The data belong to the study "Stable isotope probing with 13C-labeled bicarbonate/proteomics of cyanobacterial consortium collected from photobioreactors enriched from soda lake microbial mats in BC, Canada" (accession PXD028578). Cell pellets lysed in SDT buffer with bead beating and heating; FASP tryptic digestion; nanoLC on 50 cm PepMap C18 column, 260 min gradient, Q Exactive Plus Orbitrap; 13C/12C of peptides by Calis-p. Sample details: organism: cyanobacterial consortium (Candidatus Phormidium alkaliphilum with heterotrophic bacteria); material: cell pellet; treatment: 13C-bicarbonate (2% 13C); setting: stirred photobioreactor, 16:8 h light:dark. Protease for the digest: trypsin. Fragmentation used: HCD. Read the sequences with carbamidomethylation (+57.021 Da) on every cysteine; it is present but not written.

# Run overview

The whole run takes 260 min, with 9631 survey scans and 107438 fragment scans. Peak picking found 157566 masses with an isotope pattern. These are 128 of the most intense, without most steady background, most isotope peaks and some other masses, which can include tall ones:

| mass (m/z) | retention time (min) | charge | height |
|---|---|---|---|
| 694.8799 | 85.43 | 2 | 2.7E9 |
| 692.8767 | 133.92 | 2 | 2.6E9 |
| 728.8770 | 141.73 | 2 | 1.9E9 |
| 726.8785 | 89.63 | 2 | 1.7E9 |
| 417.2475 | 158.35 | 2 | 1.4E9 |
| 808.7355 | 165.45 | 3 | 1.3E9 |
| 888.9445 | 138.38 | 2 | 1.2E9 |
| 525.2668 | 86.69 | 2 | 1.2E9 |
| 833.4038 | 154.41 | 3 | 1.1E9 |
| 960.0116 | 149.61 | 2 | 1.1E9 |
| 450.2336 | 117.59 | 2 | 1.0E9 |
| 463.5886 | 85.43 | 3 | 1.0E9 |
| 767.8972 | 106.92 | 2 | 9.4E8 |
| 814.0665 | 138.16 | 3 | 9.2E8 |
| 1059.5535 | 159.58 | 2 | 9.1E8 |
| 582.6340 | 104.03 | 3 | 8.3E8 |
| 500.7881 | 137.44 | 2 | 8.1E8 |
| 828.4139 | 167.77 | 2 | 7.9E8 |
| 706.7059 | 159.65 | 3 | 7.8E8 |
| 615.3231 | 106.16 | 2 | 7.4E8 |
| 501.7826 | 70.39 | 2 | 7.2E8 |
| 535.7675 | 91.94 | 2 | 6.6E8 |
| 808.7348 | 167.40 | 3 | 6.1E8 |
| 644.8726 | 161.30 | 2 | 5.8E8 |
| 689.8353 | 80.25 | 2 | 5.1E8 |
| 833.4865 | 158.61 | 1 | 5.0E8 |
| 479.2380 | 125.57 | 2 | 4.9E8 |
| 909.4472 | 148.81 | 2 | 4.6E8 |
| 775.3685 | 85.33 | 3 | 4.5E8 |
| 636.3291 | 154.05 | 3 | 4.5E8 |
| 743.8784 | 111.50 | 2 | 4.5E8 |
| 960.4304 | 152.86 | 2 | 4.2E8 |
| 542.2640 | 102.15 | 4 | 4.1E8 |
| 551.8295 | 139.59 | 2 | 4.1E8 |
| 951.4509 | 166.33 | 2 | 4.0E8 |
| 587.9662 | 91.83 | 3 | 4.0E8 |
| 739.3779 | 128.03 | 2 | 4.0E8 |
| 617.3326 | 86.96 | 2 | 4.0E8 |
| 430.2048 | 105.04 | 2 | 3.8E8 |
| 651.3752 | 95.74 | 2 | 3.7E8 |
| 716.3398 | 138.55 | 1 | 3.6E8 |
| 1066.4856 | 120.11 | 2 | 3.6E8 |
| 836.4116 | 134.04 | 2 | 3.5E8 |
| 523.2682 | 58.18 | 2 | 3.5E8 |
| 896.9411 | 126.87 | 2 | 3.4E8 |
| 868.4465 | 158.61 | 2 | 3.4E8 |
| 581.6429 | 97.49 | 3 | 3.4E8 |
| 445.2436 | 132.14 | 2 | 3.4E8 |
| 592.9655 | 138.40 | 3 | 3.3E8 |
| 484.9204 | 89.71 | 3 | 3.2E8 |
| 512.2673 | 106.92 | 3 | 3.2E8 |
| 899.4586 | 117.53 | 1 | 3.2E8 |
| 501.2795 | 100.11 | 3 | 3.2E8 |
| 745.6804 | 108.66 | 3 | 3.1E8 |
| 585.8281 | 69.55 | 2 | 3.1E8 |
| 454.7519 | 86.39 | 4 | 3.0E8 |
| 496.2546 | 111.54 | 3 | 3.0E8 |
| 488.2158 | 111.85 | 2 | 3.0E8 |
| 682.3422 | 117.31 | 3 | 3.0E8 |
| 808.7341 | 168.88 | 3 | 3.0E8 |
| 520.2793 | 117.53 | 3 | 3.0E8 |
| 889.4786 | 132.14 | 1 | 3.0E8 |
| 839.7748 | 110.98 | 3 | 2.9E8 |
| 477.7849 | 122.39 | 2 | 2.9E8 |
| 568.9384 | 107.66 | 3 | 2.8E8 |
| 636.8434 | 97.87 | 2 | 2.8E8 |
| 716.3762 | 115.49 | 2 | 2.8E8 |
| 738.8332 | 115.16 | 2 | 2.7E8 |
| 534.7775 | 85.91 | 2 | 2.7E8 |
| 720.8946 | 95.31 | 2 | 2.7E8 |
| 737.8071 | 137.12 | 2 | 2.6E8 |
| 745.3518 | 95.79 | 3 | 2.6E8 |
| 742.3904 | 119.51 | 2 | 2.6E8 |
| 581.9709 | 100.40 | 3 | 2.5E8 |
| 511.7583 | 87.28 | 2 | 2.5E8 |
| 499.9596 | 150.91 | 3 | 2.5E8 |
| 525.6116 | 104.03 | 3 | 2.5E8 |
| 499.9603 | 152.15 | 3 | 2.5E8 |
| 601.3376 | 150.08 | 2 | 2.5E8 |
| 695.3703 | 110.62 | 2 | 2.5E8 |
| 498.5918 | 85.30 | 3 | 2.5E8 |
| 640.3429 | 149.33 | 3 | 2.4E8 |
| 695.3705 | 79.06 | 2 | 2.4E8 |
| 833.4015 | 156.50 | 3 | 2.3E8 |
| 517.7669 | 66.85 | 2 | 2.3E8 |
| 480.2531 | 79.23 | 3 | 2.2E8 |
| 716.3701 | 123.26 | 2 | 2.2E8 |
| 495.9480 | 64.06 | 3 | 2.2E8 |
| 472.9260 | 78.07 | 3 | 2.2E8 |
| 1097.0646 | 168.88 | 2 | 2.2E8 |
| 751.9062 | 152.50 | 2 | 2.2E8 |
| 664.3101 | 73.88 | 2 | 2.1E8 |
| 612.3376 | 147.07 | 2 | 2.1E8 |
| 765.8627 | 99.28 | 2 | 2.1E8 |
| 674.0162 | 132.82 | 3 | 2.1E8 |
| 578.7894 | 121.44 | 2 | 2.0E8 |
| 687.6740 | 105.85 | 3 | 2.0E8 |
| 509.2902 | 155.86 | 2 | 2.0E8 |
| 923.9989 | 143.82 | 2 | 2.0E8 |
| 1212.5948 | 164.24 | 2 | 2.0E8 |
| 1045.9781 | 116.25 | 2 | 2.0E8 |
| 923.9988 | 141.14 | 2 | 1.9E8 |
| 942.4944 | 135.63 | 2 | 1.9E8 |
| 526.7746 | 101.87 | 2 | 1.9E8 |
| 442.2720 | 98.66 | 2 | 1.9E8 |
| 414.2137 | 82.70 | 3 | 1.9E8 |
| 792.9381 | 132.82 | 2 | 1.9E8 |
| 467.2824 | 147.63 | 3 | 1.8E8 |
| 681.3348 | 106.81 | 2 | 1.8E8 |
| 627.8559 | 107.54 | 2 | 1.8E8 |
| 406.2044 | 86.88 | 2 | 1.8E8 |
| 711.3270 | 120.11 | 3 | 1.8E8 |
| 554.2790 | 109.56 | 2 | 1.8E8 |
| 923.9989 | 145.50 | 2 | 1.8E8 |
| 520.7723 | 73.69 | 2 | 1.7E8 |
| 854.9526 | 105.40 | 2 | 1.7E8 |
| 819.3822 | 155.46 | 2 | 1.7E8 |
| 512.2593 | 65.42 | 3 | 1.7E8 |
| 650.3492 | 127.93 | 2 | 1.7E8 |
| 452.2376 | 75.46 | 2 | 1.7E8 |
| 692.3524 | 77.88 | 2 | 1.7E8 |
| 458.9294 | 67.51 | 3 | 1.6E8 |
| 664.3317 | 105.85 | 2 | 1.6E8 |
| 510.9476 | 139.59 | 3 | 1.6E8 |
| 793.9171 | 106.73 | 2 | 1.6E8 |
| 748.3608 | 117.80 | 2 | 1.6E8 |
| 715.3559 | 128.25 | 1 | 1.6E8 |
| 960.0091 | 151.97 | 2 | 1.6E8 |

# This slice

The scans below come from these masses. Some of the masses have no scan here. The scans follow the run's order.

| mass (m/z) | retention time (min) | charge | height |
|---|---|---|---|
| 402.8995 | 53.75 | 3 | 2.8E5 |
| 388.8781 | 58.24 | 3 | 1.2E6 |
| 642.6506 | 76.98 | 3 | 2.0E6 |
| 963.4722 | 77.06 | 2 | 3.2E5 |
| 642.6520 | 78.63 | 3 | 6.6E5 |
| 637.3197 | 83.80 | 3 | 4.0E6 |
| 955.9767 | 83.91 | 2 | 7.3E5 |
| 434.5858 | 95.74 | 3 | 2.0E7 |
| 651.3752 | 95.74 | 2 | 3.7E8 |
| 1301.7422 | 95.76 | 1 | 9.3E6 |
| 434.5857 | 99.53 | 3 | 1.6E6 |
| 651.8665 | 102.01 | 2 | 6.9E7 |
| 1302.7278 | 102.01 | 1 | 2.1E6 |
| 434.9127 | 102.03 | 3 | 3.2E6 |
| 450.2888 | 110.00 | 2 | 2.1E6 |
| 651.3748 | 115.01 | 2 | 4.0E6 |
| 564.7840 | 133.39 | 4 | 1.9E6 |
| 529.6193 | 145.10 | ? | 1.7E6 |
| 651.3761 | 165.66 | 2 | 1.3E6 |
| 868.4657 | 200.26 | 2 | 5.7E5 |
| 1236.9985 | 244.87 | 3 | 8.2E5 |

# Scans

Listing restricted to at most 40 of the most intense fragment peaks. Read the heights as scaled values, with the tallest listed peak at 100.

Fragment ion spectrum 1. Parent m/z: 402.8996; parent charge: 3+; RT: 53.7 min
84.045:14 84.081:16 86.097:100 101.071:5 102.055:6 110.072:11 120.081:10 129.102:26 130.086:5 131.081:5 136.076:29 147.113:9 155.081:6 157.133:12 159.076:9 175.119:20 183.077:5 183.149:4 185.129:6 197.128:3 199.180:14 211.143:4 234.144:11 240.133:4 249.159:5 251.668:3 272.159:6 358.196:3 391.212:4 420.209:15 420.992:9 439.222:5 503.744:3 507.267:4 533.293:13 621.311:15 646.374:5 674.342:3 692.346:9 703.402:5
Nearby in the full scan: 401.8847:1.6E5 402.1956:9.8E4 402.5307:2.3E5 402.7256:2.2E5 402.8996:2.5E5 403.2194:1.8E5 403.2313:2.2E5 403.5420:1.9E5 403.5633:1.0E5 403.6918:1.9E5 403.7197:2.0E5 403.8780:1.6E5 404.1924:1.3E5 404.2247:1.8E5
Ions assigned: 358.196 [y3], 272.159 [y5^2], 391.212 [y7^2], 646.374 [b6-H2O], 703.402 [b7-H2O], 199.180 [a2], 84.045 [imm. E-H2O], 84.081 [imm. K-NH3], 86.097 [imm. L/I], 101.071 [imm. Q], 102.055 [imm. E], 110.072 [imm. H]
Candidates:
1. LLAQHTGKPLE (0.25)
2. none of these (0.75)

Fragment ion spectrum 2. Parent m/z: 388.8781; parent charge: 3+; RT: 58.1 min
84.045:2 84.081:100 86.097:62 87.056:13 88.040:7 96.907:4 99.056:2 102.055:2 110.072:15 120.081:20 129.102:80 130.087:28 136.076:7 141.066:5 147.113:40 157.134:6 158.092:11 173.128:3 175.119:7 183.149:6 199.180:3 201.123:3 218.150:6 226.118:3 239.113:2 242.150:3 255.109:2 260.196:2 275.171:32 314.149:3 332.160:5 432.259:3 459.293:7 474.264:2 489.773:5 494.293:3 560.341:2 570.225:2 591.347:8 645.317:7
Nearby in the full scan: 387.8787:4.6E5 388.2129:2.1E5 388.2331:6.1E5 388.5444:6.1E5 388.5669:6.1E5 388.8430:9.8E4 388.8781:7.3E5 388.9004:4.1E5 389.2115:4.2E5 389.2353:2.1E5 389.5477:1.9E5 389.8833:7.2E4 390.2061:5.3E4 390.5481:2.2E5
Ions assigned: 147.113 [y1], 218.150 [y2], 275.171 [y3], 459.293 [y5], 560.341 [y6], 432.259 [y8^2], 489.773 [y9^2], 129.102 [y1-H2O], 130.087 [y1-NH3], 201.123 [y2-NH3], 87.056 [a1], 158.092 [a2], 242.150 [int. AIG], 84.081 [imm. K-NH3], 86.097 [imm. L/I], 88.040 [imm. D], 120.081 [imm. F]
Candidates:
1. NADRFTAIGAK picked at isotope +1 (0.99)

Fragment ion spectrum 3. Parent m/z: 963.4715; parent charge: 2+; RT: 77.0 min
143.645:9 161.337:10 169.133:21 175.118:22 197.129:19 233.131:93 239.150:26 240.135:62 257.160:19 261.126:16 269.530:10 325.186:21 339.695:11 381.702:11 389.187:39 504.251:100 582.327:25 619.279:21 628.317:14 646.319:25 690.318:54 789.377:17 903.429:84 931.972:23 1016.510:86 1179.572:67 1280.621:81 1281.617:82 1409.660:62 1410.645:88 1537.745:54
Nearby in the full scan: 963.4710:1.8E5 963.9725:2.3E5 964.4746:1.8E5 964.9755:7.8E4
Ions assigned: 175.118 [y1], 504.251 [y5], 619.279 [y6], 690.318 [y7], 789.377 [y8], 903.429 [y9], 1016.510 [y10], 1179.572 [y11], 1280.621 [y12], 1409.660 [y13], 1537.745 [y14], 261.126 [b2], 389.187 [b3], 646.319 [b5], 197.129 [b2-CH4SO], 325.186 [b3-CH4SO], 582.327 [b5-CH4SO], 628.317 [b5-H2O], 233.131 [a2], 257.160 [int. QK], 1281.617 [y12+i]
Candidates:
1. M(ox)IQKETYLNVADNSGAR (0.99)

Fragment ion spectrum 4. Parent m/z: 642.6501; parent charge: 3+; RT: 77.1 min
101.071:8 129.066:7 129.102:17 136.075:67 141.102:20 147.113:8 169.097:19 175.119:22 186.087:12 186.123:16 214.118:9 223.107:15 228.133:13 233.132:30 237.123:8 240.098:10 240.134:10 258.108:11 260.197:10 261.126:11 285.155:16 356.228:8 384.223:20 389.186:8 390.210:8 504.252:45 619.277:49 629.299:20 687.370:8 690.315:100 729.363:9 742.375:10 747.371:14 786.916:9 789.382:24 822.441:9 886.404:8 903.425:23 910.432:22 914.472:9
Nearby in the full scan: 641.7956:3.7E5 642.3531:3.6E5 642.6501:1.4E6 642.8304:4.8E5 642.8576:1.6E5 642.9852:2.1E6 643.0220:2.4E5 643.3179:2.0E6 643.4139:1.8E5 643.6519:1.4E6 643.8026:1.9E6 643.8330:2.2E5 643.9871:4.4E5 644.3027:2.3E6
The same neutral mass as scan 3, in a different charge state and at about the same time. Recurring here: that scan's b2, b3, y1, y5, y6, y7, y8 and y9.
Ions assigned: 175.119 [y1], 390.210 [y4], 504.252 [y5], 619.277 [y6], 690.315 [y7], 789.382 [y8], 903.425 [y9], 261.126 [b2], 389.186 [b3], 747.371 [b6], 910.432 [b7], 886.404 [y9-NH3], 629.299 [b5-NH3], 729.363 [b6-H2O], 233.132 [a2], 129.066 [int. GA], 186.123 [int. NV-CO], 214.118 [int. NV], 228.133 [int. LN], 285.155 [int. NVA], 101.071 [imm. Q], 136.075 [imm. Y]
Candidates:
1. M(ox)IQKETYLNVADNSGAR (0.99)

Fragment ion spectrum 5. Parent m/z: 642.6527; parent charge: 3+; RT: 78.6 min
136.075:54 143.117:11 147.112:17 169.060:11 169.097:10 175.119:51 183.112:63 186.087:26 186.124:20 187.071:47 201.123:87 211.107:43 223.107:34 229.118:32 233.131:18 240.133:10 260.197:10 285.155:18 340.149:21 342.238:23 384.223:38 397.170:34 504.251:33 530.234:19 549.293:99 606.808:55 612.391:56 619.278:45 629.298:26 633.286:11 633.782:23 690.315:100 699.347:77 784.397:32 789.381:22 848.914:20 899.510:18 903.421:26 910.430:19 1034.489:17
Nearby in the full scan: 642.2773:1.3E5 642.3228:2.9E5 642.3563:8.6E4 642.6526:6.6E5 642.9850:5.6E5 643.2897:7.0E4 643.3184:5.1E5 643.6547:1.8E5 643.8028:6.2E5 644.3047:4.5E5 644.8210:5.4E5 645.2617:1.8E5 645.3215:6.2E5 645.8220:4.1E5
The same precursor as scan 4. The peaks in common include scan 4's b7, y1, y5, y6, y7, y8 and y9.
Ions assigned: 175.119 [y1], 504.251 [y5], 619.278 [y6], 690.315 [y7], 789.381 [y8], 903.421 [y9], 910.430 [b7], 629.298 [b5-NH3], 233.131 [a2], 285.155 [int. NVA], 136.075 [imm. Y]
Candidates:
1. M(ox)IQKETYLNVADNSGAR (0.90)

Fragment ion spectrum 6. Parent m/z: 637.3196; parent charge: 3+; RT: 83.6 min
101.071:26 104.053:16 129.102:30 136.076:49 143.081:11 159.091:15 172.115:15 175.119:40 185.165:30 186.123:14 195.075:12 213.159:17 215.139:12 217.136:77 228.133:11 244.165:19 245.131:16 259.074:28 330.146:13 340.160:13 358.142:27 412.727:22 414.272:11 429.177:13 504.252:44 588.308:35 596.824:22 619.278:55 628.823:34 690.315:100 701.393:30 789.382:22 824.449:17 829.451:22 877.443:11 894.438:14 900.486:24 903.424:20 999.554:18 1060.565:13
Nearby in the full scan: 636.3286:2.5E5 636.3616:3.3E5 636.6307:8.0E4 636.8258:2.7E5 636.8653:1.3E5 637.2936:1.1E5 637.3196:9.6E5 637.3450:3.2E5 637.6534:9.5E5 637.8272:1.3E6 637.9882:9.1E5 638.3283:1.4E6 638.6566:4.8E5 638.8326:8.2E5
Compared with scan 3, this peptide measures about 15.99 Da lighter. Recurring here: that scan's y1, y5, y6, y7, y8 and y9. Shifted by that mass: scan 3's b2 to 245.131.
Ions assigned: 175.119 [y1], 504.252 [y5], 619.278 [y6], 690.315 [y7], 789.382 [y8], 903.424 [y9], 245.131 [b2], 894.438 [b7], 217.136 [a2], 228.133 [int. LN], 101.071 [imm. Q], 104.053 [imm. M], 136.076 [imm. Y]
Candidates:
1. MIQKETYLNVADNSGAR (0.99)
Looks chimeric with: QM(ox)VAQLGENIR (2+), giving 588.308 [y5], 701.393 [y6], 829.451 [y7], 900.486 [y8], 999.554 [y9]

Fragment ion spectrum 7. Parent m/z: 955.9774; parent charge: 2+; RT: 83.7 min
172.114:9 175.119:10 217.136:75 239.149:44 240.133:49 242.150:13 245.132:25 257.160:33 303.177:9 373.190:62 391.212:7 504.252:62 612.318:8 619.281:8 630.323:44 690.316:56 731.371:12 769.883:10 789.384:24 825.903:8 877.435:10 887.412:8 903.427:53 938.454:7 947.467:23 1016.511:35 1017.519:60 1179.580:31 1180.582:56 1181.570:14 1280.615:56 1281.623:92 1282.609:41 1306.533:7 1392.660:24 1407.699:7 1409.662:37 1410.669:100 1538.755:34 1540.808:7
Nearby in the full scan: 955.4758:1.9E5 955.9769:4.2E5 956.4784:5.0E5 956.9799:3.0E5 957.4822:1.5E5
Ions assigned: 175.119 [y1], 303.177 [y3], 504.252 [y5], 619.281 [y6], 690.316 [y7], 789.384 [y8], 903.427 [y9], 1016.511 [y10], 1179.580 [y11], 1280.615 [y12], 1409.662 [y13], 245.132 [b2], 373.190 [b3], 630.323 [b5], 731.371 [b6], 612.318 [b5-H2O], 217.136 [a2], 242.150 [int. IQ], 257.160 [int. QK], 1017.519 [y10+i], 1180.582 [y11+i], 1281.623 [y12+i], 1410.669 [y13+i]
Candidates:
1. MIQKETYLNVADNSGAR picked at isotope +1 (0.99)

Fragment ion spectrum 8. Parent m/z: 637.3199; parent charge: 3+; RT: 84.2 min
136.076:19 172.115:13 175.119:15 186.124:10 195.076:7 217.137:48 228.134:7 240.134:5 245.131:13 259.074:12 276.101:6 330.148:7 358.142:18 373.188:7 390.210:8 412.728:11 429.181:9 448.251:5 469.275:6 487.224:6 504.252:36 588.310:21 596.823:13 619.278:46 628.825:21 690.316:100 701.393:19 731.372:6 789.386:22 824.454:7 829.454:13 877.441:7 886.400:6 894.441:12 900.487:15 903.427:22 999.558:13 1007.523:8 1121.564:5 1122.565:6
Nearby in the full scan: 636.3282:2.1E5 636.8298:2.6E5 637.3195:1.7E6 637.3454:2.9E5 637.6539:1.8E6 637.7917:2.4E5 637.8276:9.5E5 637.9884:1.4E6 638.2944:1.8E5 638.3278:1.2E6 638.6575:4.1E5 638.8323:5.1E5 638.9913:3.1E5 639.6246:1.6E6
Same precursor as scan 6. The peaks in common include that scan's b2, b7, y1, y5, y6, y7, y8 and y9.
Ions assigned: 175.119 [y1], 390.210 [y4], 504.252 [y5], 619.278 [y6], 690.316 [y7], 789.386 [y8], 903.427 [y9], 245.131 [b2], 373.188 [b3], 731.372 [b6], 894.441 [b7], 1007.523 [b8], 1121.564 [b9], 487.224 [y5-NH3], 886.400 [y9-NH3], 217.137 [a2], 228.134 [int. LN], 136.076 [imm. Y], 1122.565 [b9+i]
Candidates:
1. MIQKETYLNVADNSGAR (0.99)
Looks chimeric with: QM(ox)VAQLGENIR (2+), giving 276.101 [b2], 588.310 [y5], 701.393 [y6], 829.454 [y7], 900.487 [y8], 999.558 [y9]

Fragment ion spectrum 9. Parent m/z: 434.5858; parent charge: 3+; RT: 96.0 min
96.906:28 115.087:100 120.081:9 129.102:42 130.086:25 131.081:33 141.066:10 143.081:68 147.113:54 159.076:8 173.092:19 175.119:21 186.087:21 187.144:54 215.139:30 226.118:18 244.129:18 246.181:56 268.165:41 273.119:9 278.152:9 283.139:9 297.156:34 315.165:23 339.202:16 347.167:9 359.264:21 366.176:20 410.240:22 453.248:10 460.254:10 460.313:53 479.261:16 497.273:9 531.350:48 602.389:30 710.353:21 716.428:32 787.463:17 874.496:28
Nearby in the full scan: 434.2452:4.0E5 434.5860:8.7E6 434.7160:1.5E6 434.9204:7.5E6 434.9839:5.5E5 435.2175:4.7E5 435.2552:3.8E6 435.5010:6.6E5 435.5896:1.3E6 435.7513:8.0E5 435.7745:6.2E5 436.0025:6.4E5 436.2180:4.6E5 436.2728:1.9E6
Ions assigned: 147.113 [y1], 246.181 [y2], 359.264 [y3], 460.313 [y4], 531.350 [y5], 602.389 [y6], 716.428 [y7], 787.463 [y8], 874.496 [y9], 143.081 [b2], 315.165 [b4], 129.102 [y1-H2O], 130.086 [y1-NH3], 297.156 [b4-H2O], 410.240 [b5-H2O], 497.273 [b6-H2O], 115.087 [a2], 131.081 [int. SA-CO], 141.066 [int. SA-H2O], 159.076 [int. SA], 173.092 [int. AT], 186.087 [int. AN], 187.144 [int. TI-CO], 215.139 [int. TI], 226.118 [int. AAT-H2O], 244.129 [int. AAT], 273.119 [int. SAN]
Candidates:
1. AAATISANAATIVK (0.98)

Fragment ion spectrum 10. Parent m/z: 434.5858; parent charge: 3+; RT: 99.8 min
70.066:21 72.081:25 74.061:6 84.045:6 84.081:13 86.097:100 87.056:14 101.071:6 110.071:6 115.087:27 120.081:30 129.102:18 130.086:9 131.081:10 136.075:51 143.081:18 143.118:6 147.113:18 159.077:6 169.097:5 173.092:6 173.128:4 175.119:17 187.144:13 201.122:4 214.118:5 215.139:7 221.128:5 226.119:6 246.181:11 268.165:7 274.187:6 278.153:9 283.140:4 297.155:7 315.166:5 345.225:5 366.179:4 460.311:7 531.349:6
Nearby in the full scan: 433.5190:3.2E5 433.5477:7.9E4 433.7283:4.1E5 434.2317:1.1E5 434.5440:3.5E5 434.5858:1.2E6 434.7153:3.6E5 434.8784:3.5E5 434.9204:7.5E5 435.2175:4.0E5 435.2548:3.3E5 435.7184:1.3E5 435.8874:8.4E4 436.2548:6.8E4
The same precursor as scan 9, but 4 min later. Shared peaks include that scan's b2, b4, y1, y2, y4 and y5.
Ions assigned: 147.113 [y1], 74.061 [y1^2], 246.181 [y2], 460.311 [y4], 531.349 [y5], 143.081 [b2], 214.118 [b3], 315.166 [b4], 129.102 [y1-H2O], 130.086 [y1-NH3], 297.155 [b4-H2O], 115.087 [a2], 131.081 [int. SA-CO], 159.077 [int. SA], 173.092 [int. AT], 173.128 [int. IS-CO], 187.144 [int. TI-CO], 201.122 [int. IS], 215.139 [int. TI], 72.081 [imm. V], 84.081 [imm. K-NH3], 86.097 [imm. L/I], 87.056 [imm. N]
Candidates:
1. AAATISANAATIVK (0.99)

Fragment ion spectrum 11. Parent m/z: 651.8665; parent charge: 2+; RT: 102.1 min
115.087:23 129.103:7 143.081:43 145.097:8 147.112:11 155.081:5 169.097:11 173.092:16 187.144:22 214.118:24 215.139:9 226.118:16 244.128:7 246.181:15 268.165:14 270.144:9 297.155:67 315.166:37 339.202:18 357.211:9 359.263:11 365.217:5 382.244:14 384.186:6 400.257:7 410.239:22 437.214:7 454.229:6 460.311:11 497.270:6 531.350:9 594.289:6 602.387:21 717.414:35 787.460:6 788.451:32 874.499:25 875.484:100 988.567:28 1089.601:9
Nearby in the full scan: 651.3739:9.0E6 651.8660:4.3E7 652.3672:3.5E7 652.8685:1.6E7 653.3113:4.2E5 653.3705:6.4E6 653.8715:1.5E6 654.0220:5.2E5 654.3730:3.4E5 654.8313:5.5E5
Relative to scan 9, this peptide measures about 0.98 Da heavier. Recurring here: scan 9's b2, b4, y1, y2, y3, y4, y5 and y6. Shifted by that mass: scan 9's y7 to 717.414, y8 to 788.451, y9 to 875.484.
Ions assigned: 147.112 [y1], 246.181 [y2], 359.263 [y3], 460.311 [y4], 531.350 [y5], 602.387 [y6], 717.414 [y7], 788.451 [y8], 875.484 [y9], 988.567 [y10], 143.081 [b2], 214.118 [b3], 315.166 [b4], 129.103 [y1-H2O], 297.155 [b4-H2O], 410.239 [b5-H2O], 497.270 [b6-H2O], 115.087 [a2], 145.097 [int. AT-CO], 155.081 [int. AT-H2O], 173.092 [int. AT], 187.144 [int. TI-CO], 215.139 [int. TI], 226.118 [int. AAT-H2O], 244.128 [int. AAT], 357.211 [int. AATI]
Candidates:
1. AAATISAN(deam)AATIVK (0.99)

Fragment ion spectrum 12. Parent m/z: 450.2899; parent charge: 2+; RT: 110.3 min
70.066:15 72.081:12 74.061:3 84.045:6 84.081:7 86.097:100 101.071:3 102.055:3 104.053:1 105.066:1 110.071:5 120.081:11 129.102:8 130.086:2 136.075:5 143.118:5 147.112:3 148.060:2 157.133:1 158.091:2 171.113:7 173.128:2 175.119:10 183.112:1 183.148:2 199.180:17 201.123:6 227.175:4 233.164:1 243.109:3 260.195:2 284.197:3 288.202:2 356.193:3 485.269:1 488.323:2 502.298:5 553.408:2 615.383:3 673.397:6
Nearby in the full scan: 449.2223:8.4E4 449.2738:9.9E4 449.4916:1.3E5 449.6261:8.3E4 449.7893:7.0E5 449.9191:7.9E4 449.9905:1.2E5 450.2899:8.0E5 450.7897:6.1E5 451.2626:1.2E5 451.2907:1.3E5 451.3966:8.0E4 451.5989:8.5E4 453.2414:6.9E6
Ions assigned: 147.112 [y1], 260.195 [y2], 502.298 [y4], 615.383 [y5], 171.113 [b2], 284.197 [b3], 129.102 [y1-H2O], 130.086 [y1-NH3], 485.269 [y4-NH3], 143.118 [a2], 199.180 [int. LI-CO], 227.175 [int. LI], 243.109 [int. NQ], 356.193 [int. INQ], 84.045 [imm. Q-NH3], 84.081 [imm. K-NH3], 86.097 [imm. L/I], 101.071 [imm. Q]
Candidates:
1. LGLINQLK picked at isotope +1 (0.80)
2. none of these (0.20)

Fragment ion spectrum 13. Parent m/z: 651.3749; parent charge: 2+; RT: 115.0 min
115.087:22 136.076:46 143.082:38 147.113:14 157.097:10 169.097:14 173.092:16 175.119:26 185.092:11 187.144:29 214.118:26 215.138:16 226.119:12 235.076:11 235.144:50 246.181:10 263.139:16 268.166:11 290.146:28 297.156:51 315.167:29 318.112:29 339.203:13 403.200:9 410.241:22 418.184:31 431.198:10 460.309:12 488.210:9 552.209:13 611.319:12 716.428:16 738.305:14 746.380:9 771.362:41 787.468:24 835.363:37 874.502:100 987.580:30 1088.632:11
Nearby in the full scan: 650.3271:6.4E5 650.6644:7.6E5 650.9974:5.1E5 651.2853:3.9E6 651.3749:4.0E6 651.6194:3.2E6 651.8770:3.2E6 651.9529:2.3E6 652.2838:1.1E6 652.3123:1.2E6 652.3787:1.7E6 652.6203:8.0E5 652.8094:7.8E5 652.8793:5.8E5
Same neutral mass as scan 9, in a different charge state, but 19 min later. The peaks in common include scan 9's b2, b4, y1, y2, y4, y7, y8 and y9.
Ions assigned: 147.113 [y1], 246.181 [y2], 460.309 [y4], 716.428 [y7], 787.468 [y8], 874.502 [y9], 987.580 [y10], 1088.632 [y11], 143.082 [b2], 214.118 [b3], 315.167 [b4], 297.156 [b4-H2O], 410.241 [b5-H2O], 115.087 [a2], 173.092 [int. AT], 187.144 [int. TI-CO], 215.138 [int. TI]
Candidates:
1. AAATISANAATIVK (0.99)

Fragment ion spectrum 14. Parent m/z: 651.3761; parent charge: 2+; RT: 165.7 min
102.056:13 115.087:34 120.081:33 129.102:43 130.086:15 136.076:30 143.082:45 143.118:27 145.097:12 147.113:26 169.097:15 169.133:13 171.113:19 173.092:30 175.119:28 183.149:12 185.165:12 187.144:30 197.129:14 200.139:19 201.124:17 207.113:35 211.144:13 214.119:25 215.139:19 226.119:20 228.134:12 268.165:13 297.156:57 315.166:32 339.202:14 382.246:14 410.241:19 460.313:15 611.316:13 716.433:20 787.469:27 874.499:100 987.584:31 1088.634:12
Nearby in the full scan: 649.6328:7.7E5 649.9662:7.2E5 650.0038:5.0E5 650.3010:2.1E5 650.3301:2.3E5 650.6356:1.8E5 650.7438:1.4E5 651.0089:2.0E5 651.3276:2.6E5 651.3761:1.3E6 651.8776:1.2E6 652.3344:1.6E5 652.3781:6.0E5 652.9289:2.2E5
The same neutral mass as scan 9, in a different charge state, but 70 min later. Recurring here: scan 9's b2, b4, y1, y4, y7, y8 and y9.
Ions assigned: 147.113 [y1], 460.313 [y4], 716.433 [y7], 787.469 [y8], 874.499 [y9], 987.584 [y10], 1088.634 [y11], 143.082 [b2], 214.119 [b3], 315.166 [b4], 129.102 [y1-H2O], 130.086 [y1-NH3], 297.156 [b4-H2O], 410.241 [b5-H2O], 115.087 [a2], 145.097 [int. AT-CO], 173.092 [int. AT], 187.144 [int. TI-CO], 197.129 [int. TI-H2O], 201.124 [int. IS], 215.139 [int. TI]
Candidates:
1. AAATISANAATIVK (0.99)

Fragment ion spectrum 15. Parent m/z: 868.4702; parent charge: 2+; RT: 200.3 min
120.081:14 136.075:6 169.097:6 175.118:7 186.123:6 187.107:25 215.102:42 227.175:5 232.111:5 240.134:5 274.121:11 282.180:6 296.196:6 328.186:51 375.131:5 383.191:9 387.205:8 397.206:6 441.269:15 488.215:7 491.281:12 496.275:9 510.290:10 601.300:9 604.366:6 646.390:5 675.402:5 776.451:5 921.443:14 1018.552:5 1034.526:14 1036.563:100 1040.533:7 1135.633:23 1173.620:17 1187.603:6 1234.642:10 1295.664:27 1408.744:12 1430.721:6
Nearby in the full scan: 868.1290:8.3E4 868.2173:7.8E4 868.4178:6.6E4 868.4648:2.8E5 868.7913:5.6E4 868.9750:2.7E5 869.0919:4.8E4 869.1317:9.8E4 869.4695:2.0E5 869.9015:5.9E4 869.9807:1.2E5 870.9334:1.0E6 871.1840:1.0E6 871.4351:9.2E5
Ions assigned: 491.281 [y5], 604.366 [y6], 675.402 [y7], 776.451 [y8], 1036.563 [y10], 1135.633 [y11], 1295.664 [y12], 1408.744 [y13], 215.102 [b2], 328.186 [b3], 441.269 [b4], 601.300 [b5], 1018.552 [y10-H2O], 187.107 [a2], 227.175 [int. IL], 274.121 [int. LC], 387.205 [int. ILC], 136.075 [imm. Y]
Candidates:
1. DVILCVPYTALGSLSK (0.99)

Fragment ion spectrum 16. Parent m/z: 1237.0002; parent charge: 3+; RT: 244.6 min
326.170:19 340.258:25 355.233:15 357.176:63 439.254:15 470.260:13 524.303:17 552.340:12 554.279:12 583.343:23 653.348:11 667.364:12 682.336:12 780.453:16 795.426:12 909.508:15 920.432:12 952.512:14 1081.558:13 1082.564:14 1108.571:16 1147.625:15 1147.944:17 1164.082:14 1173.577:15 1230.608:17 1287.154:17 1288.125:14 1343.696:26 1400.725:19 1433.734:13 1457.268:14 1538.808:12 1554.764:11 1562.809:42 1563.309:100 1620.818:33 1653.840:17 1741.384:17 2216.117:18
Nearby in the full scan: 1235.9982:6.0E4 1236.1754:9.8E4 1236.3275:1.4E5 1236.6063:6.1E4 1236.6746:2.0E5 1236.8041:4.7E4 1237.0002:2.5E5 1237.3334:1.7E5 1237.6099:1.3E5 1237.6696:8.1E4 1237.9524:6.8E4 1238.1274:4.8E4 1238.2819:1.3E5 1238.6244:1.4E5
Ions assigned: 524.303 [y4], 653.348 [y5], 952.512 [y7], 1081.558 [y8], 2216.117 [y18], 1108.571 [y18^2], 1230.608 [y20^2], 1287.154 [y21^2], 1343.696 [y22^2], 1562.809 [y26^2], 340.258 [b3], 583.343 [b5], 795.426 [b7], 1164.082 [y19-H2O^2], 326.170 [int. PDL], 355.233 [int. LLQ], 357.176 [int. LQD], 439.254 [int. PDLL], 470.260 [int. LLQD], 552.340 [int. PDLLL], 1082.564 [y8+i], 1563.309 [y26^2+i]
Candidates:
1. ILLQDPDLLLLDEPTN(deam)HLDLETIEWLETYLK picked at isotope +2 (0.90)

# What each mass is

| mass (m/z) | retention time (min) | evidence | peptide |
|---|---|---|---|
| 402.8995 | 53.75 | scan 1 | LLAQHTGKPLE (only a guess) |
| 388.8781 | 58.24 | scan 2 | NADRFTAIGAK picked at isotope +1 |
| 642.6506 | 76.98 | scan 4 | M(ox)IQKETYLNVADNSGAR |
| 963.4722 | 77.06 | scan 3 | M(ox)IQKETYLNVADNSGAR |
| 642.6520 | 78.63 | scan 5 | M(ox)IQKETYLNVADNSGAR |
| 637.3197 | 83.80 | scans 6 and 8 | MIQKETYLNVADNSGAR |
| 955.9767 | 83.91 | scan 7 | MIQKETYLNVADNSGAR picked at isotope +1 |
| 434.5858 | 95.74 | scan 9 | AAATISANAATIVK |
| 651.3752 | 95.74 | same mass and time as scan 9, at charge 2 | AAATISANAATIVK |
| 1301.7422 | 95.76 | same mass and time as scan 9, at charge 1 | AAATISANAATIVK |
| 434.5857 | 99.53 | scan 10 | AAATISANAATIVK |
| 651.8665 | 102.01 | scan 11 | AAATISAN(deam)AATIVK |
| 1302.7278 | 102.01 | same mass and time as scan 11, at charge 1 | AAATISAN(deam)AATIVK |
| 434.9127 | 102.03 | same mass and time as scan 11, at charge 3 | AAATISAN(deam)AATIVK |
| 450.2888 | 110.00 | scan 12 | LGLINQLK picked at isotope +1 (uncertain) |
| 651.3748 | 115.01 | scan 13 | AAATISANAATIVK |
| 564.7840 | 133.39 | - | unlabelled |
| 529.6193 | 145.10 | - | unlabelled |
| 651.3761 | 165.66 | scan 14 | AAATISANAATIVK |
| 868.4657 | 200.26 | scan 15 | DVILCVPYTALGSLSK |
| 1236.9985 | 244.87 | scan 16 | ILLQDPDLLLLDEPTN(deam)HLDLETIEWLETYLK picked at isotope +2 |